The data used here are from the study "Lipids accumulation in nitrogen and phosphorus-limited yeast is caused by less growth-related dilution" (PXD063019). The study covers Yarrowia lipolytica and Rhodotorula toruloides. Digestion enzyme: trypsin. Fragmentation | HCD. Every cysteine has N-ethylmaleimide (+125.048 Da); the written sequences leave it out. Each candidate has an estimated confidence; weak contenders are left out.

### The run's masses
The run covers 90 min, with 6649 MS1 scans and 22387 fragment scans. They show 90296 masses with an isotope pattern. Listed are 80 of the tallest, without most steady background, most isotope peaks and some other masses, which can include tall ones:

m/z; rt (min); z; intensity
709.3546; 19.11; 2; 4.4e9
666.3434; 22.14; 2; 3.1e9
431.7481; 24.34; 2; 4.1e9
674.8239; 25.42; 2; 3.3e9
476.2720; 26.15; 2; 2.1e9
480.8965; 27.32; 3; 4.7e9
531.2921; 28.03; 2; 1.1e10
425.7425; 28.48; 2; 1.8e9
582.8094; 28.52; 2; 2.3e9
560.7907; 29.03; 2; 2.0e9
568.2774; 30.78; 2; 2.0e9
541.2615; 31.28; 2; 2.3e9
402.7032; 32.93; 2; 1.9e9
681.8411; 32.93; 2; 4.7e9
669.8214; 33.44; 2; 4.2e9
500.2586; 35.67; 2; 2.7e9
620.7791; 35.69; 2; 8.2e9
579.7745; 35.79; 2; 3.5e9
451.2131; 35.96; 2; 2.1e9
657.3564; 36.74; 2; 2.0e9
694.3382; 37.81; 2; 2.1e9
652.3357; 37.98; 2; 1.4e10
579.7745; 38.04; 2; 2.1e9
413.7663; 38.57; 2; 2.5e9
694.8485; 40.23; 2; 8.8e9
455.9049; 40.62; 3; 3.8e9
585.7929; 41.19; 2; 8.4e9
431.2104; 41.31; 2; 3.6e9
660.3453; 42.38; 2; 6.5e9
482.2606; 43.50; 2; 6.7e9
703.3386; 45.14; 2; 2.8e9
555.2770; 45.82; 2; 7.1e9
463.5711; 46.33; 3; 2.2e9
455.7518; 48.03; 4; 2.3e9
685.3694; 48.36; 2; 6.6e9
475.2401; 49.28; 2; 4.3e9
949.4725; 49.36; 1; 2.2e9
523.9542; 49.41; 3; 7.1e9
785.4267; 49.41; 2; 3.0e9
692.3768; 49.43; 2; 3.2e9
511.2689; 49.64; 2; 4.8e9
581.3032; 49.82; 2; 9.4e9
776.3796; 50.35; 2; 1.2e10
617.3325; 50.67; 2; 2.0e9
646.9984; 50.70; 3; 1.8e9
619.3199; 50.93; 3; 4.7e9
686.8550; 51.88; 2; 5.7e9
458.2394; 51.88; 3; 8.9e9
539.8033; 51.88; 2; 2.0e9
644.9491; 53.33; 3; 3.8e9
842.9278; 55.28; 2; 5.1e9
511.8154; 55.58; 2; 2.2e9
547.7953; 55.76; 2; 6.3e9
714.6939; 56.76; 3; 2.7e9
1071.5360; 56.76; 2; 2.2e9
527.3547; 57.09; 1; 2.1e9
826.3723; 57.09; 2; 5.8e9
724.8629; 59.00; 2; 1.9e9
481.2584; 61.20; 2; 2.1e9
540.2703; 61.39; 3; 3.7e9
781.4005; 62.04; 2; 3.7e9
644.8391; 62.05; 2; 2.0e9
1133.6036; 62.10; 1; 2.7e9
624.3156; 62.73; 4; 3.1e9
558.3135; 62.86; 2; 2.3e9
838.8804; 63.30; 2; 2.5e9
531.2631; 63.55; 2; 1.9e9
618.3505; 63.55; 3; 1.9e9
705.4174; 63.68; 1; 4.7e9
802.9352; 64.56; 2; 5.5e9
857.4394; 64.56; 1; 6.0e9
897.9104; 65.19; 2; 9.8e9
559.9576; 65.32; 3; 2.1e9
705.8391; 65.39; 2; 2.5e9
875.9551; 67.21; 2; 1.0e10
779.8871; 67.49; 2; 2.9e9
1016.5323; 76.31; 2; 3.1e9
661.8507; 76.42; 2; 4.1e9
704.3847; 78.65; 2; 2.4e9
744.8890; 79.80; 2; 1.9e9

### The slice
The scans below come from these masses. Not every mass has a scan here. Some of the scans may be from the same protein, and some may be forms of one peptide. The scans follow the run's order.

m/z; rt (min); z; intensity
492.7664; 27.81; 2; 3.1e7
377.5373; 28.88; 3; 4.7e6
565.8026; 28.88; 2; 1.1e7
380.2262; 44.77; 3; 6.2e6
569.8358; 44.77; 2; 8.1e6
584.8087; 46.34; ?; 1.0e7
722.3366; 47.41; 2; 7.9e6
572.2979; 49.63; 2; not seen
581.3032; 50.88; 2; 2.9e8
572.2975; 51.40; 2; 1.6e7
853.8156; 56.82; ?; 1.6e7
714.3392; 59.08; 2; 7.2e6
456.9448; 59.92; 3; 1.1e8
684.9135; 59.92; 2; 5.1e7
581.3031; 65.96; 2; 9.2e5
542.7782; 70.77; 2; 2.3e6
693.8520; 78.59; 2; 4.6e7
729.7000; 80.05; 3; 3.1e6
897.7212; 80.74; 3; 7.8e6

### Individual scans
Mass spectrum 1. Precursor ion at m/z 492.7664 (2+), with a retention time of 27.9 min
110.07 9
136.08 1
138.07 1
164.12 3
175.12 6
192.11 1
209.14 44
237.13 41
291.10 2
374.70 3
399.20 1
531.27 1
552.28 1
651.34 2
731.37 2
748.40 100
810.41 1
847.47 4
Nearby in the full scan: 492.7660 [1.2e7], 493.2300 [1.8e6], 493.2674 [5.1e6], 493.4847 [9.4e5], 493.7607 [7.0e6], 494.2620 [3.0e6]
Annotated peaks:
110.07 → immonium H
136.08 → immonium Y
175.12 → y1
209.14 → a2
237.13 → b2
374.70 → y6++
552.28 → y4
651.34 → y5
731.37 → y6-NH3
748.40 → y6
810.41 → b7
847.47 → y7
Putative peptide: HVPVVYDR
How sure: 0.99
Runners-up: none
Source protein: Ribosome biogenesis protein RLP24 (RHTO0S_02e14048g, A0A061APT7)

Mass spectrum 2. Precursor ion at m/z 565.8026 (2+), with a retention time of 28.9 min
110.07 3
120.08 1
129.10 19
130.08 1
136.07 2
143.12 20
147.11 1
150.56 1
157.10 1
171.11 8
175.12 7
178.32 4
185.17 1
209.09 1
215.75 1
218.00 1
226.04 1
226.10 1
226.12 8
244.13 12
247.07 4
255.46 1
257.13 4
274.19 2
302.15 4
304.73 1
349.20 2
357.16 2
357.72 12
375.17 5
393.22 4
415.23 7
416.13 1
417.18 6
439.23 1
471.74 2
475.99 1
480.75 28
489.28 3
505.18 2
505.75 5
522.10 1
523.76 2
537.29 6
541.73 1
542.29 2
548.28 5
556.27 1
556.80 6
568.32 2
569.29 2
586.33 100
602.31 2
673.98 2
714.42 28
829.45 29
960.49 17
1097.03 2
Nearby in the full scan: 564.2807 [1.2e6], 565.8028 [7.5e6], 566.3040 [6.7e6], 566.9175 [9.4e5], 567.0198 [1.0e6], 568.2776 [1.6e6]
Annotated peaks:
143.12 → a2
171.11 → b2
175.12 → y1
244.13 → int(DK)
247.07 → int(MD)
274.19 → y2
302.15 → b3
349.20 → y6-NH3++
357.72 → y6++
375.17 → int(MDK)
415.23 → y7++
417.18 → b4
471.74 → y8-H2O++
480.75 → y8++
489.28 → y4
537.29 → y9++
556.80 → precursor-H2O++
568.32 → y5-H2O
586.33 → y5
714.42 → y6
829.45 → y7
960.49 → y8
Putative peptide: GLMDKPTNVR
How sure: 0.99
Runners-up: none
Source protein: Elongation factor 2 (AAT19DRAFT_14093, A0A2T0AAN7)

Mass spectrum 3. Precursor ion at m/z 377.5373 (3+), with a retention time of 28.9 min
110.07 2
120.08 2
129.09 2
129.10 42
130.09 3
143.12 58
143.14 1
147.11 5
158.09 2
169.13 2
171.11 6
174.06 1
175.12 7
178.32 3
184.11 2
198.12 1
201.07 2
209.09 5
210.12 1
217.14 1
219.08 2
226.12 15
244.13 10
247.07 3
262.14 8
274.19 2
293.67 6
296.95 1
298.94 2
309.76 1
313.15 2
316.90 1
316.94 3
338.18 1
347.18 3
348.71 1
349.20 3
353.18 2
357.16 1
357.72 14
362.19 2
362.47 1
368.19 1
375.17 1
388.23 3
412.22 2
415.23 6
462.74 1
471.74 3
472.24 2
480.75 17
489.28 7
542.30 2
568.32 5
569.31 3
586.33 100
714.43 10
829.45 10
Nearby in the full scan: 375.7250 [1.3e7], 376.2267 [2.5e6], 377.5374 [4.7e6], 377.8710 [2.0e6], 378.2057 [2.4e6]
The same neutral mass as scan 2, at another charge and at about the same time. The peaks in common include scan 2's y2, y4, y5, y6, y6++, y7, y7++ and y8++.
Annotated peaks:
143.12 → a2
158.09 → y1-NH3
171.11 → b2
175.12 → y1
219.08 → int(MD-CO)
244.13 → int(DK)
247.07 → int(MD)
274.19 → y2
293.67 → y5++
313.15 → b6-NH3++
348.71 → y6-H2O++
349.20 → y6-NH3++
357.72 → y6++
388.23 → y3
412.22 → int(PTNV)
415.23 → y7++
471.74 → y8-H2O++
472.24 → y8-NH3++
480.75 → y8++
489.28 → y4
568.32 → y5-H2O
569.31 → y5-NH3
586.33 → y5
714.43 → y6
829.45 → y7
Putative peptide: GLMDKPTNVR
How sure: 0.99
Runners-up: none
Source protein: Elongation factor 2 (AAT19DRAFT_14093, A0A2T0AAN7)

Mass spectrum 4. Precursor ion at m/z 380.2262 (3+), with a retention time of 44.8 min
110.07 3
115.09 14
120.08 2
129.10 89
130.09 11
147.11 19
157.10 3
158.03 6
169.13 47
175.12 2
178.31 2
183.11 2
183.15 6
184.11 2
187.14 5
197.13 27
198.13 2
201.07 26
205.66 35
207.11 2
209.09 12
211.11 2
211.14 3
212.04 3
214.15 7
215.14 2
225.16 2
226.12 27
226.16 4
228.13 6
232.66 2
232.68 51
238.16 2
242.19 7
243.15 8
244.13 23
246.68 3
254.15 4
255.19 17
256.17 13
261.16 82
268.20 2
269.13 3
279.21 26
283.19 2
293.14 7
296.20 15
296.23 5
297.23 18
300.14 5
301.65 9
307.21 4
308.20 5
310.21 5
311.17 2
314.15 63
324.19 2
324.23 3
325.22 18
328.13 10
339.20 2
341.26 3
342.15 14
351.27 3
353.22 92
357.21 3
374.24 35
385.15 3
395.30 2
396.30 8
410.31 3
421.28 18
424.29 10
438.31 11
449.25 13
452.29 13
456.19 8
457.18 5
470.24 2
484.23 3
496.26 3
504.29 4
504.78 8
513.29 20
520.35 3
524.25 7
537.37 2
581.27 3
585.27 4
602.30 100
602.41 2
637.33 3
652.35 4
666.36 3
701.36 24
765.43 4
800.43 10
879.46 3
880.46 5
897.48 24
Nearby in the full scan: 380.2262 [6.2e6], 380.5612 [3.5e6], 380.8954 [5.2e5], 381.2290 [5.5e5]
Annotated peaks:
129.10 → y1-H2O
130.09 → y1-NH3
147.11 → y1
211.14 → b4-NH3++
225.16 → b2-NH3
242.19 → b2
243.15 → y2-H2O
244.13 → y2-NH3
261.16 → y2
293.14 → y4-NH3++
296.20 → int(PVV)
301.65 → y4++
325.22 → int(KPV)
357.21 → y3-NH3
374.24 → y3
410.31 → a4
421.28 → b4-NH3
424.29 → int(KPVV)
438.31 → b4
449.25 → y7++
456.19 → int(CIN)
504.78 → y8-NH3++
513.29 → y8++
520.35 → b5-NH3
524.25 → int(PVVC)
537.37 → b5
585.27 → y4-NH3
602.30 → y4
637.33 → int(PVVCI)
701.36 → y5
765.43 → b6
800.43 → y6
880.46 → y7-NH3
897.48 → y7
Putative peptide: IKPVVCINK
How sure: 0.99
Runners-up: none
Source protein: Elongation factor 2 (AAT19DRAFT_14093, A0A2T0AAN7)

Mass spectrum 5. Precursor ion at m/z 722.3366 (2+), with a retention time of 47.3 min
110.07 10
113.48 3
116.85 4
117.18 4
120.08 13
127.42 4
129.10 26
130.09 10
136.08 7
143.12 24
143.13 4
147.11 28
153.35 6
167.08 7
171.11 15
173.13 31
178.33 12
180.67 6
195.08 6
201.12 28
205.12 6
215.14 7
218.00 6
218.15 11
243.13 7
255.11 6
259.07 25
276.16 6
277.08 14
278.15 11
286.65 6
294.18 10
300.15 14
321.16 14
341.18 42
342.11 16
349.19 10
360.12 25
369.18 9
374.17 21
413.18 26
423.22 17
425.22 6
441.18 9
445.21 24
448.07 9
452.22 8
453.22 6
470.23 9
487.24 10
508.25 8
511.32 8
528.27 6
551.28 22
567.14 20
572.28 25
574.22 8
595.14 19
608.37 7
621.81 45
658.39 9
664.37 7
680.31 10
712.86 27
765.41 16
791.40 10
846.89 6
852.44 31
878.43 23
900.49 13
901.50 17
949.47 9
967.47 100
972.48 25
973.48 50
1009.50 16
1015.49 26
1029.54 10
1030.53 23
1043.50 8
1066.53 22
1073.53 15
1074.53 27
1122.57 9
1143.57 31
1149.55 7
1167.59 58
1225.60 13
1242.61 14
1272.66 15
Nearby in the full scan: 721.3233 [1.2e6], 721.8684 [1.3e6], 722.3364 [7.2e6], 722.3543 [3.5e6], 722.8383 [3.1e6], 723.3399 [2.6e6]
Annotated peaks:
120.08 → immonium F
129.10 → y1-H2O
130.09 → y1-NH3
147.11 → y1
259.07 → b2-H2O
276.16 → y2
277.08 → b2
360.12 → b3-H2O
423.22 → y3
551.28 → y4
574.22 → b5-H2O
664.37 → y5
765.41 → y6
852.44 → y7
949.47 → y8-H2O
967.47 → y8
1066.53 → y9
1167.59 → y10
Putative peptide: EM(ox)TVDSTLQFEK
How sure: 0.99
Runners-up: none
Source protein: Ribosome biogenesis protein RLP24 (RHTO0S_02e14048g, A0A061APT7)
Another precursor seems to contribute: AVELENQLQQAAK (2+), giving b2 171.11, y2 218.15, b3 300.15, y6 658.39, y8 900.49, y9 1029.54

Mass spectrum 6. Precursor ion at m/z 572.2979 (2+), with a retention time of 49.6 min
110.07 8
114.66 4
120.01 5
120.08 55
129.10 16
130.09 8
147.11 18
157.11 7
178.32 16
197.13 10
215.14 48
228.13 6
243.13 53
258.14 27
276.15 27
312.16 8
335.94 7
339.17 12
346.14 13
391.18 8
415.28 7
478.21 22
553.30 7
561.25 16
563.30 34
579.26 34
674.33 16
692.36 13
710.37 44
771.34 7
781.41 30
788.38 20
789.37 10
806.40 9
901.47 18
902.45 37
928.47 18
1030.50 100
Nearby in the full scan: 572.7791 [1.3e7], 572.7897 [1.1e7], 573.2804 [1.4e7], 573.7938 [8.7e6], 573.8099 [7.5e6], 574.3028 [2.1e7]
Annotated peaks: -
Putative peptide: no reliable match

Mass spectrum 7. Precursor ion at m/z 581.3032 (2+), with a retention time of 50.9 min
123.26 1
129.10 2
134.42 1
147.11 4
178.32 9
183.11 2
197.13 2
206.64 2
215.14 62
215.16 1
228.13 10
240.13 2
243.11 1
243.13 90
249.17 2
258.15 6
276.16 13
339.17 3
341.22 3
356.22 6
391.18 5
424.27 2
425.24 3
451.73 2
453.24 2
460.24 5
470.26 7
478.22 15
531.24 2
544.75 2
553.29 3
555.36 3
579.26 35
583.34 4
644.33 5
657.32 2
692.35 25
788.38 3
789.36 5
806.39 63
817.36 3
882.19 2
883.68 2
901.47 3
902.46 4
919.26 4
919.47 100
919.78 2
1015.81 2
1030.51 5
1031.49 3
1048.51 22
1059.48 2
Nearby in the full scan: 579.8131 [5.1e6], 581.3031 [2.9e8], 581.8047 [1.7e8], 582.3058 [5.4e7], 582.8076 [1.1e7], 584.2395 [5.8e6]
Annotated peaks:
129.10 → y1-H2O
147.11 → y1
215.14 → a2
228.13 → int(IN)
243.13 → b2
258.15 → y2-H2O
276.16 → y2
341.22 → int(INL)
356.22 → b3
391.18 → y3
451.73 → y8-NH3++
453.24 → b4-NH3
460.24 → y8++
470.26 → b4
478.22 → y4
579.26 → y5
583.34 → b5
692.35 → y6
788.38 → y7-H2O
789.36 → y7-NH3
806.39 → y7
901.47 → y8-H2O
919.47 → y8
1030.51 → y9-H2O
1031.49 → y9-NH3
1048.51 → y9
Putative peptide: LEINLTSDEK
How sure: 0.99
Runners-up: none
Source protein: Elongation factor 2 (AAT19DRAFT_14093, A0A2T0AAN7)

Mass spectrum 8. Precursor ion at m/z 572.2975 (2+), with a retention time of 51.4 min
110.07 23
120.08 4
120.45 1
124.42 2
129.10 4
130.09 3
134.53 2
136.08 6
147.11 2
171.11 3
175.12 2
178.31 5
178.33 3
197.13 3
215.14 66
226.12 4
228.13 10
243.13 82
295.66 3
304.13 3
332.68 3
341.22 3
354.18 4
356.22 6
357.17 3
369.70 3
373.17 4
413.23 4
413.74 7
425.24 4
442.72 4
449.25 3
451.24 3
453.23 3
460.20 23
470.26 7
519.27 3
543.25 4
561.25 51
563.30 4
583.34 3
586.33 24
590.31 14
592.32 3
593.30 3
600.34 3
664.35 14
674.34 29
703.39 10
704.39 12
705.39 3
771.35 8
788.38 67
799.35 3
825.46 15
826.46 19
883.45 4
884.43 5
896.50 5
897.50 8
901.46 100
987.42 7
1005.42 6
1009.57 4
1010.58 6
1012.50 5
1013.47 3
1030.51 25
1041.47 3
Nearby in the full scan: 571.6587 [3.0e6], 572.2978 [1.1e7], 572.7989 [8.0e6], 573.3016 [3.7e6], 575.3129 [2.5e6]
Against scan 7, the neutral mass is about 18.01 Da lighter. Recurring here: that scan's b2, b3, b4, b5 and y1. Moved by the same mass: that scan's y3 to 373.17, y4 to 460.20, y5 to 561.25, y6 to 674.34, y7 to 788.38.
Annotated peaks:
129.10 → y1-H2O
130.09 → y1-NH3
147.11 → y1
215.14 → a2
228.13 → int(IN)
243.13 → b2
341.22 → int(INL)
356.22 → b3
373.17 → y3
442.72 → y8-NH3++
451.24 → y8++
453.23 → b4-NH3
460.20 → y4
470.26 → b4
561.25 → y5
563.30 → precursor-H2O++
583.34 → b5
674.34 → y6
771.35 → y7-NH3
788.38 → y7
883.45 → y8-H2O
884.43 → y8-NH3
901.46 → y8
1012.50 → y9-H2O
1013.47 → y9-NH3
1030.51 → y9
Putative peptide: LEINLTSD(-h2o)EK
How sure: 0.50
Runners-up: LEINLTSDE(-h2o)K (prob. 0.30); LEINLTS(-h2o)DEK (prob. 0.10)
The doubt is over which residue is modified.
Source protein: Elongation factor 2 (AAT19DRAFT_14093, A0A2T0AAN7)

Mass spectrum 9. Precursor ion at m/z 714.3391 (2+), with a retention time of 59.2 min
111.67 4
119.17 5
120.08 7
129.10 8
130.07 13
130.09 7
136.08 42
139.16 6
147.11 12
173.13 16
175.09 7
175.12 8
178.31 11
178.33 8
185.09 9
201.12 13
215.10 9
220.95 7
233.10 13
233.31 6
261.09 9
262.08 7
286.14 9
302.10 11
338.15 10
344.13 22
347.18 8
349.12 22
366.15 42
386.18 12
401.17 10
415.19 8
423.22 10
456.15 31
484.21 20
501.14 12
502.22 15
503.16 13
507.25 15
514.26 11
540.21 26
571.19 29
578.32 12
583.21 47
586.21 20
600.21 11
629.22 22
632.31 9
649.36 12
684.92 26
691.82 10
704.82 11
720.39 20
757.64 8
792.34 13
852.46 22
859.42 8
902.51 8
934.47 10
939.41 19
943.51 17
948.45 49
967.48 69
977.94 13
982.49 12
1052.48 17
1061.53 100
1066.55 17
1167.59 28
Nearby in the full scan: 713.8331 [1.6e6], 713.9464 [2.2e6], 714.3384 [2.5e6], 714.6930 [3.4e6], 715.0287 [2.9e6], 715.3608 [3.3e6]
Against scan 5, this peptide measures about 15.99 Da lighter. The peaks in common include scan 5's y1, y3, y7, y8, y9 and y10. Moved by the same mass: that scan's b2 to 261.09.
Annotated peaks:
120.08 → immonium F
129.10 → y1-H2O
130.09 → y1-NH3
147.11 → y1
233.10 → a2
261.09 → b2
344.13 → b3-H2O
423.22 → y3
852.46 → y7
967.48 → y8
1066.55 → y9
1167.59 → y10
Putative peptide: EMTVDSTLQFEK
How sure: 0.99
Runners-up: none
Source protein: Ribosome biogenesis protein RLP24 (RHTO0S_02e14048g, A0A061APT7)

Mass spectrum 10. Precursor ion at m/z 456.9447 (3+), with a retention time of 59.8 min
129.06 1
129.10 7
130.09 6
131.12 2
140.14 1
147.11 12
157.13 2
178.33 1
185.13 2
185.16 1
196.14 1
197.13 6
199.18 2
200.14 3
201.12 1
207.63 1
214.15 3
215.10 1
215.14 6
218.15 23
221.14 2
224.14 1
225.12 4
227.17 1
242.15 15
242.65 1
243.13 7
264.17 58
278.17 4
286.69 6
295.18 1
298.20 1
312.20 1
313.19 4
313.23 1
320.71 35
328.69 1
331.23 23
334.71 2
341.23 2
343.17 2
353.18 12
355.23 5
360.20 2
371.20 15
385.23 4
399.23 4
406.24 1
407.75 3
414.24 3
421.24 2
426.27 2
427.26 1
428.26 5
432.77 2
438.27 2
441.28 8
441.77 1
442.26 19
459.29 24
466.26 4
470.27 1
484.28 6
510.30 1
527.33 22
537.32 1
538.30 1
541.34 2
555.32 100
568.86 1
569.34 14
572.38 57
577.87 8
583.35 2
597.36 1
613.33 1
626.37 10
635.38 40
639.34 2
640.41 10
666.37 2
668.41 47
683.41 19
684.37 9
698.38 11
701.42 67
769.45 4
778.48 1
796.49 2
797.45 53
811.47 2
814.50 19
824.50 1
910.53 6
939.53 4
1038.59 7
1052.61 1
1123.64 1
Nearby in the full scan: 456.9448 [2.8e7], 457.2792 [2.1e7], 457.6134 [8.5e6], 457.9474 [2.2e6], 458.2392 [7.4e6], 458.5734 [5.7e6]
Annotated peaks:
129.10 → y1-H2O
130.09 → y1-NH3
147.11 → y1
157.13 → int(AL-CO)
185.13 → int(AL)
199.18 → int(LL-CO)
200.14 → y2-H2O
201.12 → y2-NH3
214.15 → int(LQ-CO)
215.10 → b2
215.14 → int(LE-CO)
218.15 → y2
225.12 → int(LE-H2O)
227.17 → int(LL)
242.15 → int(LQ)
243.13 → int(LE)
278.17 → b5++
286.69 → y5++
313.19 → int(QIA)
331.23 → y3
334.71 → b6++
341.23 → int(RAL)
343.17 → int(DRA)
355.23 → int(LQI)
399.23 → b7++
407.75 → y7++
426.27 → int(LQIA)
427.26 → int(ALLE)
441.28 → y4-H2O
459.29 → y4
484.28 → int(LELQ)
527.33 → a5
538.30 → b5-NH3
555.32 → b5
568.86 → y10-H2O++
572.38 → y5
577.87 → y10++
626.37 → y11-H2O++
635.38 → y11++
640.41 → a6
668.41 → b6
683.41 → y6-H2O
701.42 → y6
769.45 → a7
796.49 → y7-H2O
797.45 → b7
814.50 → y7
910.53 → b8
1038.59 → b9
Putative peptide: VDRALLELQIAK
How sure: 0.99
Runners-up: none
Source protein: Elongation factor 2 (AAT19DRAFT_14093, A0A2T0AAN7)

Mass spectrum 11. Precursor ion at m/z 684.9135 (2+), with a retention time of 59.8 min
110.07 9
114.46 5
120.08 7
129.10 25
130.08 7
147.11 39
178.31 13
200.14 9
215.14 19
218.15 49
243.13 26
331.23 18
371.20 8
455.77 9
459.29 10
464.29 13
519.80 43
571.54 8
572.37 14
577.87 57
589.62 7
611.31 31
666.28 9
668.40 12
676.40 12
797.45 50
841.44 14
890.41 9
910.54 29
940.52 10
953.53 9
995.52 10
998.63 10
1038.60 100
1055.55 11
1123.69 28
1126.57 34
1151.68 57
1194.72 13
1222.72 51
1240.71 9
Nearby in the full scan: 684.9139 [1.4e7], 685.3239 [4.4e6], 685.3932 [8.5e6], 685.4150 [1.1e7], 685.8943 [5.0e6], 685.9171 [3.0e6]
The same neutral mass as scan 10, at another charge and at about the same time. Recurring here: that scan's b8, b9, y1, y2, y3, y4, y5 and y10++.
Annotated peaks:
129.10 → y1-H2O
130.08 → y1-NH3
147.11 → y1
200.14 → y2-H2O
215.14 → int(LE-CO)
218.15 → y2
243.13 → int(LE)
331.23 → y3
371.20 → b3
455.77 → b8++
459.29 → y4
519.80 → b9++
572.37 → y5
577.87 → y10++
668.40 → b6
676.40 → precursor-NH3++
797.45 → b7
910.54 → b8
998.63 → y9
1038.60 → b9
1123.69 → a10
1151.68 → b10
1194.72 → a11
1222.72 → b11
Putative peptide: VDRALLELQIAK
How sure: 0.99
Runners-up: none
Source protein: Elongation factor 2 (AAT19DRAFT_14093, A0A2T0AAN7)

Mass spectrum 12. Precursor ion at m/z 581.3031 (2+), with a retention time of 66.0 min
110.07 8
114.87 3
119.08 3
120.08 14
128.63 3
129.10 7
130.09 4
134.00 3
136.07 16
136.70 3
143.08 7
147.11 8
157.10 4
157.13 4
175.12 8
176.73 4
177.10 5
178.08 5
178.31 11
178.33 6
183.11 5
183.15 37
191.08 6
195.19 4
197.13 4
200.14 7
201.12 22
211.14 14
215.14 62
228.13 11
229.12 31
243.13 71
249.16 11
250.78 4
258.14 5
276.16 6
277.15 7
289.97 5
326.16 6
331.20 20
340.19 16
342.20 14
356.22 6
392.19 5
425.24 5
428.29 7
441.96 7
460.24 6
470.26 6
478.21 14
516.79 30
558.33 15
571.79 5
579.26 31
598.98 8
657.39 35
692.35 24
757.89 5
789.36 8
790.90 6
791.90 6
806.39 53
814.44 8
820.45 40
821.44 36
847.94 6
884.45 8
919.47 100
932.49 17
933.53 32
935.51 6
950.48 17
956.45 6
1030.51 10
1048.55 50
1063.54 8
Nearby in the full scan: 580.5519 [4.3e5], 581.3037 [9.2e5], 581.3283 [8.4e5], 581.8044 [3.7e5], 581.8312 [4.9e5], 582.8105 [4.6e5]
The same precursor as scan 7, but 15 min later. Recurring here: that scan's y1, y2, y4, y5, y6, y7, y8 and y8++.
Annotated peaks:
129.10 → y1-H2O
130.09 → y1-NH3
147.11 → y1
215.14 → a2
243.13 → b2
258.14 → y2-H2O
276.16 → y2
356.22 → b3
460.24 → y8++
470.26 → b4
478.21 → y4
579.26 → y5
692.35 → y6
789.36 → y7-NH3
806.39 → y7
919.47 → y8
1030.51 → y9-H2O
Putative peptide: LEINLTSDEK
How sure: 0.99
Runners-up: none
Source protein: Elongation factor 2 (AAT19DRAFT_14093, A0A2T0AAN7)
Another precursor seems to contribute: IDLYVNLPSK (2+), giving b2 229.12, y3 331.20, b3 342.20, y6 657.39, y7 820.45, y8 933.53

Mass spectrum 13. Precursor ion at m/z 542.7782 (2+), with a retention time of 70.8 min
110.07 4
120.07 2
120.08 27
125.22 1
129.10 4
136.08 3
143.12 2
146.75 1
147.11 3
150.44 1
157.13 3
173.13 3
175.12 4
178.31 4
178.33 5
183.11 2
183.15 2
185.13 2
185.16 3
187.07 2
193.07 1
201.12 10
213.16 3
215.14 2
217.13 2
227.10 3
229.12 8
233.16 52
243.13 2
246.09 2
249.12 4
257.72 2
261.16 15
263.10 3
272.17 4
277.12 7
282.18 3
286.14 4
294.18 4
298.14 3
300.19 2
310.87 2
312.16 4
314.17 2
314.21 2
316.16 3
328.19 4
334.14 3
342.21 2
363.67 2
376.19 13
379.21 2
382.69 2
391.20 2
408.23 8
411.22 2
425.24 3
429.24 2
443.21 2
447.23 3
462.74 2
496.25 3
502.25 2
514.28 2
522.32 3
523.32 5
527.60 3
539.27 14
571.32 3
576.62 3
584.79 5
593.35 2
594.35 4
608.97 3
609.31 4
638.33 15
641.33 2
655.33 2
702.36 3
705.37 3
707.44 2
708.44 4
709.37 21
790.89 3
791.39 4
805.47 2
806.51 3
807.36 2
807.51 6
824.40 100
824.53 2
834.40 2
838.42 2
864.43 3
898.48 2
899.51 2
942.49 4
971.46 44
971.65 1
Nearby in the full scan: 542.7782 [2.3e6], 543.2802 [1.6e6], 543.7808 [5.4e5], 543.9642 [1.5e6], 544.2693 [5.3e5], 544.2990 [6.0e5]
Annotated peaks:
120.08 → immonium F
129.10 → y1-H2O
147.11 → y1
187.07 → int(DA)
233.16 → a2
246.09 → int(MN)
261.16 → b2
263.10 → int(FD)
286.14 → int(DAV)
294.18 → y2
334.14 → int(FDA)
376.19 → b3
391.20 → y3-NH3
408.23 → y3
447.23 → b4
539.27 → y4
638.33 → y5
709.37 → y6
807.36 → y7-NH3
824.40 → y7
971.46 → y8
Putative peptide: IFDAVMNFK
How sure: 0.99
Runners-up: none
Source protein: Elongation factor 2 (AAT19DRAFT_14093, A0A2T0AAN7)

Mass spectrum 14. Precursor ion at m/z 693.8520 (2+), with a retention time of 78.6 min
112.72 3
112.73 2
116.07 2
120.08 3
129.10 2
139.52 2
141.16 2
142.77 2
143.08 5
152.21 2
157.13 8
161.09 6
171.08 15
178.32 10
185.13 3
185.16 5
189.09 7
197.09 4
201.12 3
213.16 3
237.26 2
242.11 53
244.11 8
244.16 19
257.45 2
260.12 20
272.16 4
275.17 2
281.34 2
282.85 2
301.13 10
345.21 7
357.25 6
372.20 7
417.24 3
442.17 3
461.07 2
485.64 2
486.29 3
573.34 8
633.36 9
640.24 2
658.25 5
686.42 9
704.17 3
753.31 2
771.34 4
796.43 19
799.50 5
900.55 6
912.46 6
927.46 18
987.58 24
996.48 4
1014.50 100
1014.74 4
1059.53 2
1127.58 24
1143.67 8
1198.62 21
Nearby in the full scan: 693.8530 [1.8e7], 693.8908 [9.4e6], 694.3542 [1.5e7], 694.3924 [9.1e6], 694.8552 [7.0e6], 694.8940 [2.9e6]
Annotated peaks:
120.08 → immonium F
129.10 → y1-H2O
157.13 → int(AI-CO)
161.09 → a2
171.08 → b2-H2O
185.13 → int(AI)
189.09 → b2
201.12 → int(IS)
242.11 → b3-H2O
244.16 → y2
260.12 → b3
272.16 → int(AIS)
357.25 → y3
486.29 → y4
633.36 → y5
796.43 → y6
927.46 → y7
996.48 → y8-H2O
1014.50 → y8
1127.58 → y9
1198.62 → y10
Putative peptide: STAISMYFELPK
How sure: 0.99
Runners-up: none
Source protein: Elongation factor 2 (AAT19DRAFT_14093, A0A2T0AAN7)
Another precursor seems to contribute: GWGVSTIIGVAAAGK (2+), giving b2 244.11, y3 275.17, b3 301.13, y5 417.24, y7 573.34, y8 686.42, y9 799.50, y10 900.55, y11 987.58, y13 1143.67

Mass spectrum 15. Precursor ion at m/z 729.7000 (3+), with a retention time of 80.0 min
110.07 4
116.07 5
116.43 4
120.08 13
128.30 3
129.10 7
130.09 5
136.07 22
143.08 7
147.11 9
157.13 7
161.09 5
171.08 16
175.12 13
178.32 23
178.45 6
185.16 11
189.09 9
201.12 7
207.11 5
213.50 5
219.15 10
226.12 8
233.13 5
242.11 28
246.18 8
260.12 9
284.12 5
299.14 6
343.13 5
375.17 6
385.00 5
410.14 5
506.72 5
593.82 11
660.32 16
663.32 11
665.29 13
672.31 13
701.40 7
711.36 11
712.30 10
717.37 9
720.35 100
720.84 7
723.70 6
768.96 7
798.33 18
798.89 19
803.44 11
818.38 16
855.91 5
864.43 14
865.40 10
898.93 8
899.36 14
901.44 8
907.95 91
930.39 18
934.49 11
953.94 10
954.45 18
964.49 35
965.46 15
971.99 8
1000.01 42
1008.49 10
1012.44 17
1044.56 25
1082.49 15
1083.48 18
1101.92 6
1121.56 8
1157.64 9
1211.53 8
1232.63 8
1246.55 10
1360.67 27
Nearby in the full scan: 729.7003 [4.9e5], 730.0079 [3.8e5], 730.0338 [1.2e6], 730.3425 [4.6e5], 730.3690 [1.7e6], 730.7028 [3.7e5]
Relative to scan 14, the neutral mass is about 800.39 Da heavier. Recurring here: that scan's b2 and b3. Moved by the same mass: that scan's y2 to 1044.56 (y9 here), y3 to 1157.64 (y10 here).
Annotated peaks:
120.08 → immonium F
129.10 → y1-H2O
130.09 → y1-NH3
136.07 → immonium Y
147.11 → y1
161.09 → a2
171.08 → b2-H2O
189.09 → b2
242.11 → b3-H2O
246.18 → y2
260.12 → b3
717.37 → y12++
723.70 → precursor-H2O+++
855.91 → y14-NH3++
864.43 → y14++
898.93 → y15-H2O++
907.95 → y15++
964.49 → y16++
1000.01 → y17++
1012.44 → b9-H2O
1044.56 → y9
1157.64 → y10
Putative peptide: STAISMYFELPKEDLTDVK
How sure: 0.99
Runners-up: none
Source protein: Elongation factor 2 (AAT19DRAFT_14093, A0A2T0AAN7)

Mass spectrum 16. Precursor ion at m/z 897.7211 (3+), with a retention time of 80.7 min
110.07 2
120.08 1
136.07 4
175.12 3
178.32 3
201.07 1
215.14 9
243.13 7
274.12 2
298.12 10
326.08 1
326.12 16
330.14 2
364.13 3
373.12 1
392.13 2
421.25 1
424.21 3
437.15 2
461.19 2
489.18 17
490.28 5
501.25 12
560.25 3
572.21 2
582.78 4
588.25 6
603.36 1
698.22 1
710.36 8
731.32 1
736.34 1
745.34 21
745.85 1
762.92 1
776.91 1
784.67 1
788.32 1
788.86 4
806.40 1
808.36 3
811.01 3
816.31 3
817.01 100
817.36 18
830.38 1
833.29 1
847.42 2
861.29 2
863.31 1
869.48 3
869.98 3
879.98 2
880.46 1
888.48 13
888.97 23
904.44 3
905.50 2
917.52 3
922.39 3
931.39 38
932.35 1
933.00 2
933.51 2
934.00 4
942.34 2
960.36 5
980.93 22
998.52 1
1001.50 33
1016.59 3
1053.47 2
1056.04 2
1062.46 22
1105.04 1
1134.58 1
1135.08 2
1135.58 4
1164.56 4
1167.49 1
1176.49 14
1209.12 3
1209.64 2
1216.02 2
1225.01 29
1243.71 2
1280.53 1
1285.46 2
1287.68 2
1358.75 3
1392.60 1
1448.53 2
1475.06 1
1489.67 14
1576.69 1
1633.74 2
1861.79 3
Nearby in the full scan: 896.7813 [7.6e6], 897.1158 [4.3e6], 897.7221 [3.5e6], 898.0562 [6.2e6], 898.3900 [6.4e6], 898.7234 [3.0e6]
Annotated peaks:
110.07 → immonium H
120.08 → immonium F
136.07 → immonium Y
175.12 → y1
215.14 → a2
243.13 → b2
298.12 → int(PC-CO)
326.12 → int(PC)
364.13 → int(CY-CO)
373.12 → int(CGS)
392.13 → int(CY)
421.25 → y3
424.21 → y7++
489.18 → int(PCY)
501.25 → y9++
582.78 → y10++
588.25 → int(PCYV)
710.36 → y6
731.32 → b5
736.34 → y12-H2O++
745.34 → y12++
784.67 → y18+++
788.86 → y13++
808.36 → y14-H2O++
816.31 → int(PCYVC)
817.01 → y19+++
817.36 → y14++
830.38 → b6
847.42 → y7
904.44 → y8
922.39 → y15-H2O++
931.39 → y15++
980.93 → y16++
1001.50 → y9
1053.47 → y17-H2O++
1062.46 → y17++
1164.56 → y10
1167.49 → y18-H2O++
1176.49 → y18++
1216.02 → y19-H2O++
1225.01 → y19++
1280.53 → y20-H2O++
1392.60 → y11
1489.67 → y12
1576.69 → y13
1633.74 → y14
1861.79 → y15
Putative peptide: IEPCYVCGSPCYPGHGTMFVR
How sure: 0.99
Runners-up: none
Source protein: Ribosome biogenesis protein RLP24 (RHTO0S_02e14048g, A0A061APT7)

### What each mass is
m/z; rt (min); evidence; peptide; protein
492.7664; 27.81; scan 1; HVPVVYDR; Ribosome biogenesis protein RLP24 (A0A061APT7)
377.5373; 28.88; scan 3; GLMDKPTNVR; Elongation factor 2 (A0A2T0AAN7)
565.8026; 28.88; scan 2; GLMDKPTNVR; Elongation factor 2 (A0A2T0AAN7)
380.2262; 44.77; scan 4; IKPVVCINK; Elongation factor 2 (A0A2T0AAN7)
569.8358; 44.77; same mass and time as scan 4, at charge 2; IKPVVCINK; Elongation factor 2 (A0A2T0AAN7)
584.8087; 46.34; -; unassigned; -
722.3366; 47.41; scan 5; EM(ox)TVDSTLQFEK; Ribosome biogenesis protein RLP24 (A0A061APT7)
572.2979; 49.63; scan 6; unassigned; -
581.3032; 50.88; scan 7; LEINLTSDEK; Elongation factor 2 (A0A2T0AAN7)
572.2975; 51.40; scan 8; LEINLTSD(-h2o)EK (site uncertain); Elongation factor 2 (A0A2T0AAN7)
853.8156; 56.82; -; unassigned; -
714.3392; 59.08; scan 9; EMTVDSTLQFEK; Ribosome biogenesis protein RLP24 (A0A061APT7)
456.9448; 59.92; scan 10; VDRALLELQIAK; Elongation factor 2 (A0A2T0AAN7)
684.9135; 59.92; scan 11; VDRALLELQIAK; Elongation factor 2 (A0A2T0AAN7)
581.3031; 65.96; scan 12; LEINLTSDEK; Elongation factor 2 (A0A2T0AAN7)
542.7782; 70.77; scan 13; IFDAVMNFK; Elongation factor 2 (A0A2T0AAN7)
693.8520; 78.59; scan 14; STAISMYFELPK; Elongation factor 2 (A0A2T0AAN7)
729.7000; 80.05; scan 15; STAISMYFELPKEDLTDVK; Elongation factor 2 (A0A2T0AAN7)
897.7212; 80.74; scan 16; IEPCYVCGSPCYPGHGTMFVR; Ribosome biogenesis protein RLP24 (A0A061APT7)

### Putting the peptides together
- Scans 1, 5, 9 and 16: 3 peptides of Ribosome biogenesis protein RLP24 (RHTO0S_02e14048g, A0A061APT7). These scans cover residues 3-23, 62-73 and 76-83 of its 254 residues.
- Scans 2, 3, 4, 7, 8, 10, 11, 12, 13, 14 and 15: 7 peptides of Elongation factor 2 (AAT19DRAFT_14093, A0A2T0AAN7). These scans cover residues 55-64, 116-134, 195-215, 328-336 and 347-356 of its 886 residues.